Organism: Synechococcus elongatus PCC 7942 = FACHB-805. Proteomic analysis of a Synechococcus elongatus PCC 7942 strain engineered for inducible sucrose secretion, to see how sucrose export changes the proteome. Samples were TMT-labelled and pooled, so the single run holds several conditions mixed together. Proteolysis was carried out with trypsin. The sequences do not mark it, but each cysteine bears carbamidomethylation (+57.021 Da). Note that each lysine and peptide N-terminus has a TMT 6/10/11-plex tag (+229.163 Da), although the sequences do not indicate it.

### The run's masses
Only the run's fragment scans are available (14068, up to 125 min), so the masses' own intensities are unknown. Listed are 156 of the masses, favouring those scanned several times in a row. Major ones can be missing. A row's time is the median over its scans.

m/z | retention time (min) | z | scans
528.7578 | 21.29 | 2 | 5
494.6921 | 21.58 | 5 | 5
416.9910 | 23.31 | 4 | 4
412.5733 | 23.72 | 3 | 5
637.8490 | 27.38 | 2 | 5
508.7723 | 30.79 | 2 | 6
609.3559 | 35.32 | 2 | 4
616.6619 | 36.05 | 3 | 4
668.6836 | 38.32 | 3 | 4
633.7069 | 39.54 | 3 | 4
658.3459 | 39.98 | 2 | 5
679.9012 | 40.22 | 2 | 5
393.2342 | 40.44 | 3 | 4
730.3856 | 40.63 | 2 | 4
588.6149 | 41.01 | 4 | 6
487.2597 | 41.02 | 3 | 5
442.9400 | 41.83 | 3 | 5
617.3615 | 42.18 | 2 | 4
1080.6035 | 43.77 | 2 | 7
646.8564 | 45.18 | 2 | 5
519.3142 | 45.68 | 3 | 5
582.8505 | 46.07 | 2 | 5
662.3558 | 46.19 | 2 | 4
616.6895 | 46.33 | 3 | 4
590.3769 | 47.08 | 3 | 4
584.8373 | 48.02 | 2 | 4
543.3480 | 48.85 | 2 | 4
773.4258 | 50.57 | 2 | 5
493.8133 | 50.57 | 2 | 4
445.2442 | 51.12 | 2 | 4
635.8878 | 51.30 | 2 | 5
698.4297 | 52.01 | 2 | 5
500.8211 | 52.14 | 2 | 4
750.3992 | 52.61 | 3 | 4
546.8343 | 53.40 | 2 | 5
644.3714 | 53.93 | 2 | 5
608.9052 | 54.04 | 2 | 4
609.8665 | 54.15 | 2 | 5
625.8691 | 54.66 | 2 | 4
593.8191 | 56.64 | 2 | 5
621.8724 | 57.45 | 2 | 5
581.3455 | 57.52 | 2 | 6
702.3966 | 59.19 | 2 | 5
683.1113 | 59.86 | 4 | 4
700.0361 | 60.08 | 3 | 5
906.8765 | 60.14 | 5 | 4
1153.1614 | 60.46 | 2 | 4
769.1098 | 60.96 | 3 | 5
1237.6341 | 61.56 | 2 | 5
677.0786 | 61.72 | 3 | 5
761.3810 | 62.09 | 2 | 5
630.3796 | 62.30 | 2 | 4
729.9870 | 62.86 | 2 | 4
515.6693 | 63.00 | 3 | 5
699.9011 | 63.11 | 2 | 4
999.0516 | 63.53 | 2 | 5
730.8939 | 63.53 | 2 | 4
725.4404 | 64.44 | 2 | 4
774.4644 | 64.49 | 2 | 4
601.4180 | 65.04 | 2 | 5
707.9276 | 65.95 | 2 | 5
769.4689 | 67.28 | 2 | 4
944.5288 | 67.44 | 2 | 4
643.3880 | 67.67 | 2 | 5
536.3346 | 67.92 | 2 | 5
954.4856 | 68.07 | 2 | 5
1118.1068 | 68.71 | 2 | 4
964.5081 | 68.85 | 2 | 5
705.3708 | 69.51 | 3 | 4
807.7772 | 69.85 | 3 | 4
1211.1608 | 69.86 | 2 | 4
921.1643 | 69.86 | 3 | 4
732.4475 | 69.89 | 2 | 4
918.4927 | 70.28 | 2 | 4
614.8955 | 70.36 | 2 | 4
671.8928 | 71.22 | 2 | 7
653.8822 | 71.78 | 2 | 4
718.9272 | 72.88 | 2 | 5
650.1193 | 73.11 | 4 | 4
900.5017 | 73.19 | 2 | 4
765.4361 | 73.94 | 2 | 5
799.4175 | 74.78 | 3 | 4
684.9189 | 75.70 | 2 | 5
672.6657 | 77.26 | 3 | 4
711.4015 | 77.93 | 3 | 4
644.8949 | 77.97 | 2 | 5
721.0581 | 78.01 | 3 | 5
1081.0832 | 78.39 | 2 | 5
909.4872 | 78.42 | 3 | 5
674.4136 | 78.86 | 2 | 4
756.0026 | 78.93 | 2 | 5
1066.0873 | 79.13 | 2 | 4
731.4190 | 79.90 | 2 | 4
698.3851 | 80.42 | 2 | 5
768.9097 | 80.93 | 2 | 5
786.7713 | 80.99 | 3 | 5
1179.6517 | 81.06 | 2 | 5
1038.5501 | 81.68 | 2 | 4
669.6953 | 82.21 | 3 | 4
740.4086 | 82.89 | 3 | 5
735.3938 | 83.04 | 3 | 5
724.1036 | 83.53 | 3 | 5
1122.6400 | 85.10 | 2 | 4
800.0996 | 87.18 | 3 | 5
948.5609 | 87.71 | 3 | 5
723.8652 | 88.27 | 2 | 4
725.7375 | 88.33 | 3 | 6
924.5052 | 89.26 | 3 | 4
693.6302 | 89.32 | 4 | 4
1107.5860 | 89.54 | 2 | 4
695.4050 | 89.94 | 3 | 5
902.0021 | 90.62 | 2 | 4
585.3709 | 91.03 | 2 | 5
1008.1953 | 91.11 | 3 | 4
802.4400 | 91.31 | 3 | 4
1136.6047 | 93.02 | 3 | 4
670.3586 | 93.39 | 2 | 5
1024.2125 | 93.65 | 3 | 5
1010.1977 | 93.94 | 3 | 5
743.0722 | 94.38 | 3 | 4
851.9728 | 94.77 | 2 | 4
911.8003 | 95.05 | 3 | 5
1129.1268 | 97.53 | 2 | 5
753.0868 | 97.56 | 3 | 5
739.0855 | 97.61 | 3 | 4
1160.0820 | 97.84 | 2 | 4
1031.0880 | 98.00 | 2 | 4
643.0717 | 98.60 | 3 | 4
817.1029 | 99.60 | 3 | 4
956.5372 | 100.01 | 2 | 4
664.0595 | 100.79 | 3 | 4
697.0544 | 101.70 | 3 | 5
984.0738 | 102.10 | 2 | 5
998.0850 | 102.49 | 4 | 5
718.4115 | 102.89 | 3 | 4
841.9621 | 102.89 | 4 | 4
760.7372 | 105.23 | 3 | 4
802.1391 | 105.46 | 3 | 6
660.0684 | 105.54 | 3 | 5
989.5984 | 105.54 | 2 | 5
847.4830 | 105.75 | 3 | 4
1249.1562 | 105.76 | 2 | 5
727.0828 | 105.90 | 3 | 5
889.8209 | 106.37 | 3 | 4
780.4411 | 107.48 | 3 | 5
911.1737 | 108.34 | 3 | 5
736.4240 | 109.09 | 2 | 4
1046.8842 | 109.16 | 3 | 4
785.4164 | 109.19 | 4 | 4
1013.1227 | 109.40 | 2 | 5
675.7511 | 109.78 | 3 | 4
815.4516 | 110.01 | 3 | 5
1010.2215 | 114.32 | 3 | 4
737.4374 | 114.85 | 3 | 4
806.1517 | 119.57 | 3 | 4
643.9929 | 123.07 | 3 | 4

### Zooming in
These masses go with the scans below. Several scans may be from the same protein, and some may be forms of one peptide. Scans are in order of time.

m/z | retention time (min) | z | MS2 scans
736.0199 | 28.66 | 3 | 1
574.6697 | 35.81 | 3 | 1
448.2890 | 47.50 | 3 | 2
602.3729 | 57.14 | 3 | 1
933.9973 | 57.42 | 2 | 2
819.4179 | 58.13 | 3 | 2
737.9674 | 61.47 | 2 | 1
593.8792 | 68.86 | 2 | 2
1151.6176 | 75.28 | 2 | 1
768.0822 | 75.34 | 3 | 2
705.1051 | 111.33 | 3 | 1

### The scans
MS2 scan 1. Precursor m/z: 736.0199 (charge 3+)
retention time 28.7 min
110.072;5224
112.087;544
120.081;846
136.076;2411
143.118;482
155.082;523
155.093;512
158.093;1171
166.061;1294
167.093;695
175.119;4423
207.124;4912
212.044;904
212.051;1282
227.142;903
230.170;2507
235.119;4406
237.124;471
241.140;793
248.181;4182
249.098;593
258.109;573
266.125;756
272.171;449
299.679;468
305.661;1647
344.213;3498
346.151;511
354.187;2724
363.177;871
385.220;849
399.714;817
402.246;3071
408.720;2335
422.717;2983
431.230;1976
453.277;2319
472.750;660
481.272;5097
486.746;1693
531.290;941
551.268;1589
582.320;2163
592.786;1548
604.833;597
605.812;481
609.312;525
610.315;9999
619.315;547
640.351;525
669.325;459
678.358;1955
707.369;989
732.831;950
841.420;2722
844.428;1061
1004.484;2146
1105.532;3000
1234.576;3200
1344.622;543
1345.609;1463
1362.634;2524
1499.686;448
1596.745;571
Shortlist: {"NHEPHQETYYFEGGIR": "near certain"}
From: DNA gyrase subunit B (SEB0035, Q8GIT7)
What each peak is: 110.072 H immonium, 112.087 R-NH3 immonium, 120.081 F immonium, 136.076 Y immonium, 158.093 y_1-NH3+, 175.119 y_1+, 207.124 int. PH-CO, 230.170 tag ion, 235.119 int. PH, 241.140 b_2++, 258.109 int. QE, 266.125 int. HQ, 305.661 b_3++, 344.213 b_1+, 354.187 b_4++, 363.177 int. PHQ, 385.220 y_4-NH3+, 402.246 y_4+, 422.717 b_5++, 453.277 a_2+, 481.272 b_2+, 486.746 b_6++, 531.290 y_5+, 551.268 b_7++, 582.320 a_3+, 592.786 b_8-H2O++, 610.315 b_3+, 678.358 y_6+, 707.369 b_4+, 841.420 y_7+, 844.428 b_5+, 1004.484 y_8+, 1105.532 y_9+, 1234.576 y_10+, 1344.622 y_11-H2O+, 1345.609 y_11-NH3+, 1362.634 y_11+, 1499.686 y_12+, 1596.745 y_13+

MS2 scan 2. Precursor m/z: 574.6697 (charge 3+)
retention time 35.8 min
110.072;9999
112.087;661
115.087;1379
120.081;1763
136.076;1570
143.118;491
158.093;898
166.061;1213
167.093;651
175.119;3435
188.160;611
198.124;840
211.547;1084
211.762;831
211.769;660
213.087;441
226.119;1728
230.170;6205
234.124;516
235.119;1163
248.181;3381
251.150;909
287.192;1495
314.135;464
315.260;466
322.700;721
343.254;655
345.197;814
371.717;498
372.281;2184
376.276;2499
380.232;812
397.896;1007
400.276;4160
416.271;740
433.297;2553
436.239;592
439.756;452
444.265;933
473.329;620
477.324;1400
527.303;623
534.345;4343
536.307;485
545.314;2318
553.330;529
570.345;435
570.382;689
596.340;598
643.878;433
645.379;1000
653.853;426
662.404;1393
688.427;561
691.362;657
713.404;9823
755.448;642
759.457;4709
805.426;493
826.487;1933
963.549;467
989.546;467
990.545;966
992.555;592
Shortlist: {"GIPTDIHPQTGK": "near certain"}
From: DNA gyrase subunit B (SEB0035, Q8GIT7)
What each peak is: 110.072 H immonium, 198.124 int. PQ-CO, 226.119 int. PQ, 230.170 tag ion, 235.119 int. HP, 251.150 int. IH, 287.192 b_1+, 314.135 int. PTD, 322.700 y_4-H2O++, 371.717 y_5-NH3++, 372.281 a_2+, 376.276 y_1+, 380.232 y_5++, 400.276 b_2+, 416.271 y_2-NH3+, 433.297 y_2+, 439.756 y_6-H2O++, 534.345 y_3+, 645.379 y_4-NH3+, 662.404 y_4+, 713.404 b_5+, 759.457 y_5+, 826.487 b_6+, 963.549 b_7+

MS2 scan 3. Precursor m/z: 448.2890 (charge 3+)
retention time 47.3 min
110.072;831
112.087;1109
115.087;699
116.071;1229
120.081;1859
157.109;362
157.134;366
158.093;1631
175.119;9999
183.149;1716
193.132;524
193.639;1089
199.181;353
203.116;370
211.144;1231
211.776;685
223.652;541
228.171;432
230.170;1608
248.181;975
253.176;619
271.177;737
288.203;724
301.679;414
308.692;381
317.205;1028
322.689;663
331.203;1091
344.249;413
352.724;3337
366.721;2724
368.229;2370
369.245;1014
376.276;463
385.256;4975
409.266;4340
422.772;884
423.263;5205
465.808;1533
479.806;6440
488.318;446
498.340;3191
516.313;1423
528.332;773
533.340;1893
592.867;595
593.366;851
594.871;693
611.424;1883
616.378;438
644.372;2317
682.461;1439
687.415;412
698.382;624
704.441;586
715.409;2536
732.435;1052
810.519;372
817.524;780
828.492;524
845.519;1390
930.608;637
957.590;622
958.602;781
Shortlist: {"RFQAILPLR": "near certain"}
From: DNA gyrase subunit B (SEB0035, Q8GIT7)
What each peak is: 112.087 R-NH3 immonium, 120.081 F immonium, 157.109 y_1-H2O+, 158.093 y_1-NH3+, 175.119 y_1+, 183.149 int. LP-CO, 193.132 y_3++, 193.639 b_1++, 211.144 int. LP, 230.170 tag ion, 271.177 y_2-NH3+, 288.203 y_2+, 322.689 b_3-NH3++, 331.203 b_3++, 366.721 b_4++, 368.229 y_3-NH3+, 385.256 y_3+, 423.263 b_5++, 479.806 b_6++, 498.340 y_4+, 516.313 b_2-NH3+, 528.332 b_7++, 533.340 b_2+, 611.424 y_5+, 644.372 b_3-NH3+, 682.461 y_6+, 704.441 a_4+, 715.409 b_4-NH3+, 732.435 b_4+, 810.519 y_7+, 817.524 a_5+, 828.492 b_5-NH3+, 845.519 b_5+, 930.608 a_6+, 957.590 y_8+, 958.602 b_6+

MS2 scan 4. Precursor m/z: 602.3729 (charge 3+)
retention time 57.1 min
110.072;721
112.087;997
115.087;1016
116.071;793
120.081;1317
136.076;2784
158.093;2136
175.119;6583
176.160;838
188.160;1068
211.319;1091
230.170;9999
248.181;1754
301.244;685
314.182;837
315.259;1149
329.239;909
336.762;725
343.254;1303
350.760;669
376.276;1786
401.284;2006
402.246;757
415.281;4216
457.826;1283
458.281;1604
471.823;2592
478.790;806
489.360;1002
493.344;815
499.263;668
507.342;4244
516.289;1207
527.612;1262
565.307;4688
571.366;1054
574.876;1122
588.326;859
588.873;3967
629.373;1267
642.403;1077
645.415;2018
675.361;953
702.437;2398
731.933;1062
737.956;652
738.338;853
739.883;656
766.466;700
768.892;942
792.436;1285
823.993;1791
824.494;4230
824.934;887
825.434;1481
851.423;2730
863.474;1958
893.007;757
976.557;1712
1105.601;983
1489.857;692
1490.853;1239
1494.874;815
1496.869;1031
Shortlist: {"LKELAYLNAGVR": "near certain"}
From: DNA gyrase subunit B (SEB0035, Q8GIT7)
What each peak is: 112.087 R-NH3 immonium, 136.076 Y immonium, 158.093 y_1-NH3+, 175.119 y_1+, 230.170 tag ion, 314.182 y_3-NH3+, 315.259 a_1+, 343.254 b_1+, 350.760 b_2++, 402.246 y_4+, 415.281 b_3++, 471.823 b_4++, 499.263 y_5-NH3+, 507.342 b_5++, 516.289 y_5+, 588.873 b_6++, 629.373 y_6+, 645.415 b_7++, 702.437 b_8++, 731.933 y_11++, 737.956 b_9++, 766.466 b_10++, 792.436 y_7+, 863.474 y_8+, 976.557 y_9+, 1105.601 y_10+

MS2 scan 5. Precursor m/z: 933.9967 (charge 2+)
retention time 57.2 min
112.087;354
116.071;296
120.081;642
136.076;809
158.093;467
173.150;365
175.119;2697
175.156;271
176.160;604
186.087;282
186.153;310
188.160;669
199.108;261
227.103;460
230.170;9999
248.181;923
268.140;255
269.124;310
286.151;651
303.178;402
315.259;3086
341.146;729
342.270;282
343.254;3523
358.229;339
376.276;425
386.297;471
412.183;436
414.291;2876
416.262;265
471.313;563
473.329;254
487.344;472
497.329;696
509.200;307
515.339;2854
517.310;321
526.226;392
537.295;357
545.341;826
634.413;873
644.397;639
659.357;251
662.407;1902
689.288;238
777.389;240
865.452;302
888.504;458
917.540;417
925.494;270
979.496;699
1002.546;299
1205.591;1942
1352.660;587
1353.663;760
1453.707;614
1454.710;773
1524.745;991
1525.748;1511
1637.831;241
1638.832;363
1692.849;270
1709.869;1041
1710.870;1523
Shortlist: {"IATFPENANYTIQR": "near certain"}
From: DNA gyrase subunit B (SEB0035, Q8GIT7)
What each peak is: 112.087 R-NH3 immonium, 120.081 F immonium, 136.076 Y immonium, 158.093 y_1-NH3+, 175.119 y_1+, 186.087 int. NA, 199.108 int. PE-CO, 227.103 int. PE, 230.170 tag ion, 286.151 y_2-NH3+, 303.178 y_2+, 315.259 a_1+, 341.146 int. PEN, 343.254 b_1+, 386.297 a_2+, 412.183 int. PENA, 414.291 b_2+, 416.262 y_3+, 487.344 a_3+, 497.329 b_3-H2O+, 515.339 b_3+, 517.310 y_4+, 526.226 int. PENAN, 634.413 a_4+, 644.397 b_4-H2O+, 662.407 b_4+, 689.288 int. PENANY, 777.389 y_6-NH3+, 865.452 y_7+, 888.504 b_6+, 925.494 precursor-NH3++, 979.496 y_8+, 1002.546 b_7+, 1205.591 y_10+, 1352.660 y_11+, 1353.663 y_11+ M+1, 1453.707 y_12+, 1454.710 y_12+ M+1, 1524.745 y_13+, 1525.748 y_13+ M+1

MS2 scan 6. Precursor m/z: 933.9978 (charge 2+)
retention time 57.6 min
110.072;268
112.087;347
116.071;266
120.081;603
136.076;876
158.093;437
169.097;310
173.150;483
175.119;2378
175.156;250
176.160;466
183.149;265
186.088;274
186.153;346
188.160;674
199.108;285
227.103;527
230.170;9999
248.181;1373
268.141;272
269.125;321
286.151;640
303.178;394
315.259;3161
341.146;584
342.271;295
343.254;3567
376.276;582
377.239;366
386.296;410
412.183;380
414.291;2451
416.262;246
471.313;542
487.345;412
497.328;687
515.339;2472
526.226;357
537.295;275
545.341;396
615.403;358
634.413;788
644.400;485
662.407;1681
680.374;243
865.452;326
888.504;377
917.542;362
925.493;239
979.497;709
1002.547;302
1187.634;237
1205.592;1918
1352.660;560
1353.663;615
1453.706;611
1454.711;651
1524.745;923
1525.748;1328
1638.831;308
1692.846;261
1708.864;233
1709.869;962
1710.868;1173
The same precursor as scan 5 and at about the same time. Shared peaks include scan 5's y_2+, y_3+, y_7+, y_8+, y_10+, y_11+, y_12+ and y_13+.
Shortlist: {"IATFPENANYTIQR": "near certain"}
From: DNA gyrase subunit B (SEB0035, Q8GIT7)
What each peak is: 112.087 R-NH3 immonium, 120.081 F immonium, 136.076 Y immonium, 158.093 y_1-NH3+, 175.119 y_1+, 186.088 int. NA, 199.108 int. PE-CO, 227.103 int. PE, 230.170 tag ion, 286.151 y_2-NH3+, 303.178 y_2+, 315.259 a_1+, 341.146 int. PEN, 343.254 b_1+, 386.296 a_2+, 412.183 int. PENA, 414.291 b_2+, 416.262 y_3+, 487.345 a_3+, 497.328 b_3-H2O+, 515.339 b_3+, 526.226 int. PENAN, 634.413 a_4+, 644.400 b_4-H2O+, 662.407 b_4+, 680.374 y_5+, 865.452 y_7+, 888.504 b_6+, 925.493 precursor-NH3++, 979.497 y_8+, 1002.547 b_7+, 1187.634 b_9+, 1205.592 y_10+, 1352.660 y_11+, 1353.663 y_11+ M+1, 1453.706 y_12+, 1454.711 y_12+ M+1, 1524.745 y_13+, 1525.748 y_13+ M+1

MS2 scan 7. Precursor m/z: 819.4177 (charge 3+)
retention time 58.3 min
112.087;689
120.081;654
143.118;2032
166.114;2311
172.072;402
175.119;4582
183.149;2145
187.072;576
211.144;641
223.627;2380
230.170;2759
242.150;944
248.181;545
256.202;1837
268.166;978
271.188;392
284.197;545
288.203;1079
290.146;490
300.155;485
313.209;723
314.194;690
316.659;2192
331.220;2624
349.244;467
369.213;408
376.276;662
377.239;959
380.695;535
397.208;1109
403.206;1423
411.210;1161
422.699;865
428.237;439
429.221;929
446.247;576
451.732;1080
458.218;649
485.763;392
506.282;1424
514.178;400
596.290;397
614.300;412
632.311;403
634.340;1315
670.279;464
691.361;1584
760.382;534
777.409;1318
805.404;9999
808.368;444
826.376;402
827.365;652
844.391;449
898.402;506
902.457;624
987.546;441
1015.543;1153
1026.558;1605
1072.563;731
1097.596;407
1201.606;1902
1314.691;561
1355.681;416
Shortlist: {"FEQGNPIGELQVAPDADDRR": "near certain"}
From: DNA gyrase subunit B (SEB0035, Q8GIT7)
What each peak is: 112.087 R-NH3 immonium, 120.081 F immonium, 166.114 y_2++, 172.072 int. GN, 175.119 y_1+, 183.149 int. PI-CO, 187.072 int. GE, 211.144 int. PI, 223.627 y_3++, 230.170 tag ion, 242.150 int. LQ, 268.166 int. PIG, 300.155 int. IGE, 313.209 y_2-H2O+, 314.194 y_2-NH3+, 316.659 y_5++, 331.220 y_2+, 349.244 a_1+, 377.239 b_1+, 397.208 int. PIGE, 422.699 y_7++, 428.237 y_3-H2O+, 429.221 y_3-NH3+, 446.247 y_3+, 458.218 y_8++, 506.282 b_2+, 514.178 int. PDADD, 614.300 y_5-H2O+, 632.311 y_5+, 634.340 b_3+, 670.279 int. PDADDR, 691.361 b_4+, 777.409 a_5+, 805.404 b_5+, 826.376 y_7-H2O+, 827.365 y_7-NH3+, 844.391 y_7+, 898.402 y_8-NH3+, 902.457 b_6+, 987.546 a_7+, 1015.543 b_7+, 1072.563 b_8+, 1201.606 b_9+, 1314.691 b_10+

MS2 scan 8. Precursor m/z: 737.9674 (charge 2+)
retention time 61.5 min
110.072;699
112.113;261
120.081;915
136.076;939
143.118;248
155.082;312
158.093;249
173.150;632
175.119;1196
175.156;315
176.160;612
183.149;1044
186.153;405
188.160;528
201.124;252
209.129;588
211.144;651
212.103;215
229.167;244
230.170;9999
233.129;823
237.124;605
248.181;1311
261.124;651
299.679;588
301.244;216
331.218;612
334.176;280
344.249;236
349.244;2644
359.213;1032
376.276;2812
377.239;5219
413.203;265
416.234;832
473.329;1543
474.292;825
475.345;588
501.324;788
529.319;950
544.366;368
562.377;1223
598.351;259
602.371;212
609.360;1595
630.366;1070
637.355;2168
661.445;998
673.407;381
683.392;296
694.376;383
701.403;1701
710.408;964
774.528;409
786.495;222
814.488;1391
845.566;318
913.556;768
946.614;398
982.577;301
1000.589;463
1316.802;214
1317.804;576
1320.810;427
Shortlist: {"EGLTAIVSVK": "near certain"}
From: DNA gyrase subunit B (SEB0035, Q8GIT7)
What each peak is: 230.170 tag ion, 331.218 a_1+, 359.213 b_1+, 376.276 y_1+, 416.234 b_2+, 475.345 y_2+, 501.324 a_3+, 529.319 b_3+, 544.366 y_3-H2O+, 562.377 y_3+, 602.371 a_4+, 630.366 b_4+, 661.445 y_4+, 673.407 a_5+, 683.392 b_5-H2O+, 701.403 b_5+, 774.528 y_5+, 786.495 a_6+, 814.488 b_6+, 845.566 y_6+, 913.556 b_7+, 946.614 y_7+, 982.577 b_8-H2O+, 1000.589 b_8+

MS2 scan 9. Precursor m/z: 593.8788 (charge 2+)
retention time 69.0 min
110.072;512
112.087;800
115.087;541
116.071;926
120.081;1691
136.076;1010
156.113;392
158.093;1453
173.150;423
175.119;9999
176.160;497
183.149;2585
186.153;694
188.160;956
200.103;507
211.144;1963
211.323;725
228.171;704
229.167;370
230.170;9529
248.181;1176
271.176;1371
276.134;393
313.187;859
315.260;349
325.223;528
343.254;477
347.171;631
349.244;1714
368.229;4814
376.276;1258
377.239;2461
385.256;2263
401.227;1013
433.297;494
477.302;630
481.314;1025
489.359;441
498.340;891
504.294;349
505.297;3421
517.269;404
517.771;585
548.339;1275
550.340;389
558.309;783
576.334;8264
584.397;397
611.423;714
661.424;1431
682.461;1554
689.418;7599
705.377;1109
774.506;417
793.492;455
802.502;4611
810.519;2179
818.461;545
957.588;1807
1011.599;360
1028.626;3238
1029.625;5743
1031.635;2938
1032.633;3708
Relative to scan 3, the neutral mass is about 156.10 Da lighter. Recurring here: scan 3's y_1+, y_3+, y_4+, y_5+, y_6+ and y_7+. Moved by the same mass: that scan's b_2+ to 377.239 (b_1+ here), b_4+ to 576.334 (b_3+ here), b_5+ to 689.418 (b_4+ here), b_6+ to 802.502 (b_5+ here).
Shortlist: {"FQAILPLR": "near certain"}
From: DNA gyrase subunit B (SEB0035, Q8GIT7)
What each peak is: 112.087 R-NH3 immonium, 120.081 F immonium, 158.093 y_1-NH3+, 175.119 y_1+, 183.149 int. LP-CO, 200.103 int. QA, 211.144 int. LP, 230.170 tag ion, 271.176 y_2-NH3+, 313.187 int. QAI, 349.244 a_1+, 368.229 y_3-NH3+, 377.239 b_1+, 385.256 y_3+, 477.302 a_2+, 481.314 y_4-NH3+, 498.340 y_4+, 505.297 b_2+, 548.339 a_3+, 576.334 b_3+, 611.423 y_5+, 661.424 a_4+, 682.461 y_6+, 689.418 b_4+, 774.506 a_5+, 793.492 y_7-NH3+, 802.502 b_5+, 810.519 y_7+

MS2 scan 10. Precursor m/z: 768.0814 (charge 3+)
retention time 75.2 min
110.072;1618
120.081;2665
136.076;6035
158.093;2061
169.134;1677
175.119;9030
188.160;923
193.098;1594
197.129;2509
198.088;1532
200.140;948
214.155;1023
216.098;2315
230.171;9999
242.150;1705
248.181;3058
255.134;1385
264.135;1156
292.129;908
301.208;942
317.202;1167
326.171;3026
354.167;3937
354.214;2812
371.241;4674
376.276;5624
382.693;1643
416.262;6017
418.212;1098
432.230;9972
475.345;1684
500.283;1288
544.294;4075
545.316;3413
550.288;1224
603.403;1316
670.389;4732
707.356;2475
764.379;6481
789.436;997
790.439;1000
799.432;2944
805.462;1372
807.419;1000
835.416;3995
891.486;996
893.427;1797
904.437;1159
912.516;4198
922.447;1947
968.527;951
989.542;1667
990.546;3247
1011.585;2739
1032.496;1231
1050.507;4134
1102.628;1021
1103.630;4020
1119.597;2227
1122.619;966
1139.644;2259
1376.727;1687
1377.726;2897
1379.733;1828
Shortlist: {"ANEYGASQIQVLEGLEPVR": "near certain"}
From: DNA gyrase subunit B (SEB0035, Q8GIT7)
What each peak is: 136.076 Y immonium, 158.093 y_1-NH3+, 169.134 int. PV-CO, 175.119 y_1+, 197.129 int. PV, 198.088 int. SQ-H2O, 214.155 int. QI-CO, 216.098 int. SQ, 230.171 tag ion, 242.150 int. QI, 292.129 int. YGA, 301.208 b_1+, 326.171 int. EPV, 354.214 y_3-NH3+, 371.241 y_3+, 500.283 y_4+, 544.294 b_3+, 670.389 y_6+, 707.356 b_4+, 764.379 b_5+, 789.436 y_15-H2O++, 799.432 y_7+, 807.419 a_6+, 835.416 b_6+, 904.437 b_7-H2O+, 912.516 y_8+, 922.447 b_7+, 1011.585 y_9+, 1032.496 b_8-H2O+, 1050.507 b_8+, 1122.619 y_10-NH3+, 1139.644 y_10+
Further peaks fit a co-eluting peptide: SDLPFTLDQLR, 2+, precursor 767.43. Ions: 416.262 y_3+, 432.230 b_2+, 545.316 b_3+, 989.542 y_8+, 1102.628 y_9+

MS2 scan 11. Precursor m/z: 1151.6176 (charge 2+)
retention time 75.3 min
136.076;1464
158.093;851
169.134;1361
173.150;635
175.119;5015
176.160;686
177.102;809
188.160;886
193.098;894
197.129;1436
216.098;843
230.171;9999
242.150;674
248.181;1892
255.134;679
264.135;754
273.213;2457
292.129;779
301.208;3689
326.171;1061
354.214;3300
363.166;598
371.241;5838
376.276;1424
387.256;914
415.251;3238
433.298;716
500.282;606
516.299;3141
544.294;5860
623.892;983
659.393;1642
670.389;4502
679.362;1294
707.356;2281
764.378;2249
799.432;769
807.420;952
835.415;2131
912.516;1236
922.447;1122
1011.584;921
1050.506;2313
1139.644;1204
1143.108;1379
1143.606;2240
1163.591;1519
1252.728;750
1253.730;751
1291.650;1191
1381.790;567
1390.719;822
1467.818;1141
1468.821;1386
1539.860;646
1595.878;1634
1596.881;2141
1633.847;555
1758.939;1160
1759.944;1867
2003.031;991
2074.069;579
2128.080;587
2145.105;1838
Same neutral mass as scan 10, in a different charge state and at about the same time. Recurring here: that scan's y_1+, y_3+, y_4+, y_6+, y_7+, y_8+, y_9+ and y_10+.
Shortlist: {"ANEYGASQIQVLEGLEPVR": "near certain"}
From: DNA gyrase subunit B (SEB0035, Q8GIT7)
What each peak is: 136.076 Y immonium, 158.093 y_1-NH3+, 169.134 int. PV-CO, 175.119 y_1+, 197.129 int. PV, 216.098 int. SQ, 230.171 tag ion, 242.150 int. QI, 273.213 a_1+, 292.129 int. YGA, 301.208 b_1+, 326.171 int. EPV, 354.214 y_3-NH3+, 371.241 y_3+, 387.256 a_2+, 415.251 b_2+, 500.282 y_4+, 516.299 a_3+, 544.294 b_3+, 670.389 y_6+, 679.362 a_4+, 707.356 b_4+, 764.378 b_5+, 799.432 y_7+, 807.420 a_6+, 835.415 b_6+, 912.516 y_8+, 922.447 b_7+, 1011.584 y_9+, 1050.506 b_8+, 1139.644 y_10+, 1143.108 precursor-NH3++, 1143.606 precursor-NH3++ M+1, 1163.591 b_9+, 1252.728 y_11+, 1253.730 y_11+ M+1, 1291.650 b_10+, 1390.719 b_11+, 1467.818 y_13+, 1468.821 y_13+ M+1, 1595.878 y_15+, 1596.881 y_15+ M+1, 1758.939 y_16+, 1759.944 y_16+ M+1

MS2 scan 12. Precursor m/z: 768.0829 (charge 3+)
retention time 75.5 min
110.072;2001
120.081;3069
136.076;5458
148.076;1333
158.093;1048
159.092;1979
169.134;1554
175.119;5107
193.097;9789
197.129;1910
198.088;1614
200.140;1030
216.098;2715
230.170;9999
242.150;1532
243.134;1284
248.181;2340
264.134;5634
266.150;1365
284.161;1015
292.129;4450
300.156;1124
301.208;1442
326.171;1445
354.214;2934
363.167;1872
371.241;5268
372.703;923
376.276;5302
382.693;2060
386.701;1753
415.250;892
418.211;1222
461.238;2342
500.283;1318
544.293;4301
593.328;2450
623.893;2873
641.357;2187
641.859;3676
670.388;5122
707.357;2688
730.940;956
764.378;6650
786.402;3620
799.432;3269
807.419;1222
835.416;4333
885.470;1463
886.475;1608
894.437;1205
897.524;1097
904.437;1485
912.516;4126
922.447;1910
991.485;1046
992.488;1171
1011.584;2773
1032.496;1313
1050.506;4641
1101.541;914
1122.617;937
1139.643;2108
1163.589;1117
The same precursor as scan 10 and at about the same time. The peaks in common include that scan's y_1+, y_3+, y_4+, y_6+, y_7+, y_8+, y_9+ and y_10+.
Shortlist: {"ANEYGASQIQVLEGLEPVR": "near certain"}
From: DNA gyrase subunit B (SEB0035, Q8GIT7)
What each peak is: 136.076 Y immonium, 158.093 y_1-NH3+, 169.134 int. PV-CO, 175.119 y_1+, 197.129 int. PV, 198.088 int. SQ-H2O, 216.098 int. SQ, 230.170 tag ion, 242.150 int. QI, 243.134 int. LE, 292.129 int. YGA, 300.156 int. LEG, 301.208 b_1+, 326.171 int. EPV, 354.214 y_3-NH3+, 371.241 y_3+, 415.250 b_2+, 500.283 y_4+, 544.293 b_3+, 670.388 y_6+, 707.357 b_4+, 764.378 b_5+, 799.432 y_7+, 807.419 a_6+, 835.416 b_6+, 904.437 b_7-H2O+, 912.516 y_8+, 922.447 b_7+, 1011.584 y_9+, 1032.496 b_8-H2O+, 1050.506 b_8+, 1122.617 y_10-NH3+, 1139.643 y_10+, 1163.589 b_9+

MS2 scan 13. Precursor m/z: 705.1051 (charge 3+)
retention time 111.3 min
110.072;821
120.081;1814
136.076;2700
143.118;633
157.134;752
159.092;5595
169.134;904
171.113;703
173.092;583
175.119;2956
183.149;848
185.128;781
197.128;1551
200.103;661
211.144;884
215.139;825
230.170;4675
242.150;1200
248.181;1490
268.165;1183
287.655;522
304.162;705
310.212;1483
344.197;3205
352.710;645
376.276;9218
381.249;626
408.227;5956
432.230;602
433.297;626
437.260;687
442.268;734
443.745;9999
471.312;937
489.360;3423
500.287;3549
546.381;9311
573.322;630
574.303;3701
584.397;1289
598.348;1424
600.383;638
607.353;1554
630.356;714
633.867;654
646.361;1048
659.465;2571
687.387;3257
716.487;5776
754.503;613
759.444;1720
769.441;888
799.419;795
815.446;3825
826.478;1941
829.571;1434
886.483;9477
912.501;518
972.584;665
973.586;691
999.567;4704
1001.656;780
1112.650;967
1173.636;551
Shortlist: {"NTEIQALITALGLGIK": "near certain"}
From: DNA gyrase subunit B (SEB0035, Q8GIT7)
What each peak is: 143.118 int. LG-CO, 157.134 int. AL-CO, 171.113 int. LG, 173.092 int. TA, 185.128 int. AL, 197.128 int. IT-H2O, 200.103 int. QA, 215.139 int. IT, 230.170 tag ion, 242.150 int. IQ, 376.276 y_1+, 489.360 y_2+, 546.381 y_3+, 574.303 b_3+, 659.465 y_4+, 687.387 b_4+, 716.487 y_5+, 815.446 b_5+, 829.571 y_6+, 886.483 b_6+, 999.567 b_7+, 1001.656 y_8+, 1112.650 b_8+

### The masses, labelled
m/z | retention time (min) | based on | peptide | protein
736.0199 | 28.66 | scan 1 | NHEPHQETYYFEGGIR | DNA gyrase subunit B (Q8GIT7)
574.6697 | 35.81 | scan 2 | GIPTDIHPQTGK | DNA gyrase subunit B (Q8GIT7)
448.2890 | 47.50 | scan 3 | RFQAILPLR | DNA gyrase subunit B (Q8GIT7)
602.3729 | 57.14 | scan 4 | LKELAYLNAGVR | DNA gyrase subunit B (Q8GIT7)
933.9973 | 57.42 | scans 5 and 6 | IATFPENANYTIQR | DNA gyrase subunit B (Q8GIT7)
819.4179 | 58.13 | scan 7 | FEQGNPIGELQVAPDADDRR | DNA gyrase subunit B (Q8GIT7)
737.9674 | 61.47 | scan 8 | EGLTAIVSVK | DNA gyrase subunit B (Q8GIT7)
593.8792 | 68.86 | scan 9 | FQAILPLR | DNA gyrase subunit B (Q8GIT7)
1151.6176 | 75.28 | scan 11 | ANEYGASQIQVLEGLEPVR | DNA gyrase subunit B (Q8GIT7)
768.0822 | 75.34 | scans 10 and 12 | ANEYGASQIQVLEGLEPVR | DNA gyrase subunit B (Q8GIT7)
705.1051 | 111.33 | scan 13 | NTEIQALITALGLGIK | DNA gyrase subunit B (Q8GIT7)

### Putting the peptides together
- Scans 1, 2, 3, 4, 5, 6, 7, 8, 9, 10, 11, 12 and 13: 10 peptides of DNA gyrase subunit B (SEB0035, Q8GIT7). These scans cover residues 2-20, 76-87, 144-163, 191-202, 215-230, 325-334, 447-455, 472-487 and 564-577 of its 645 residues.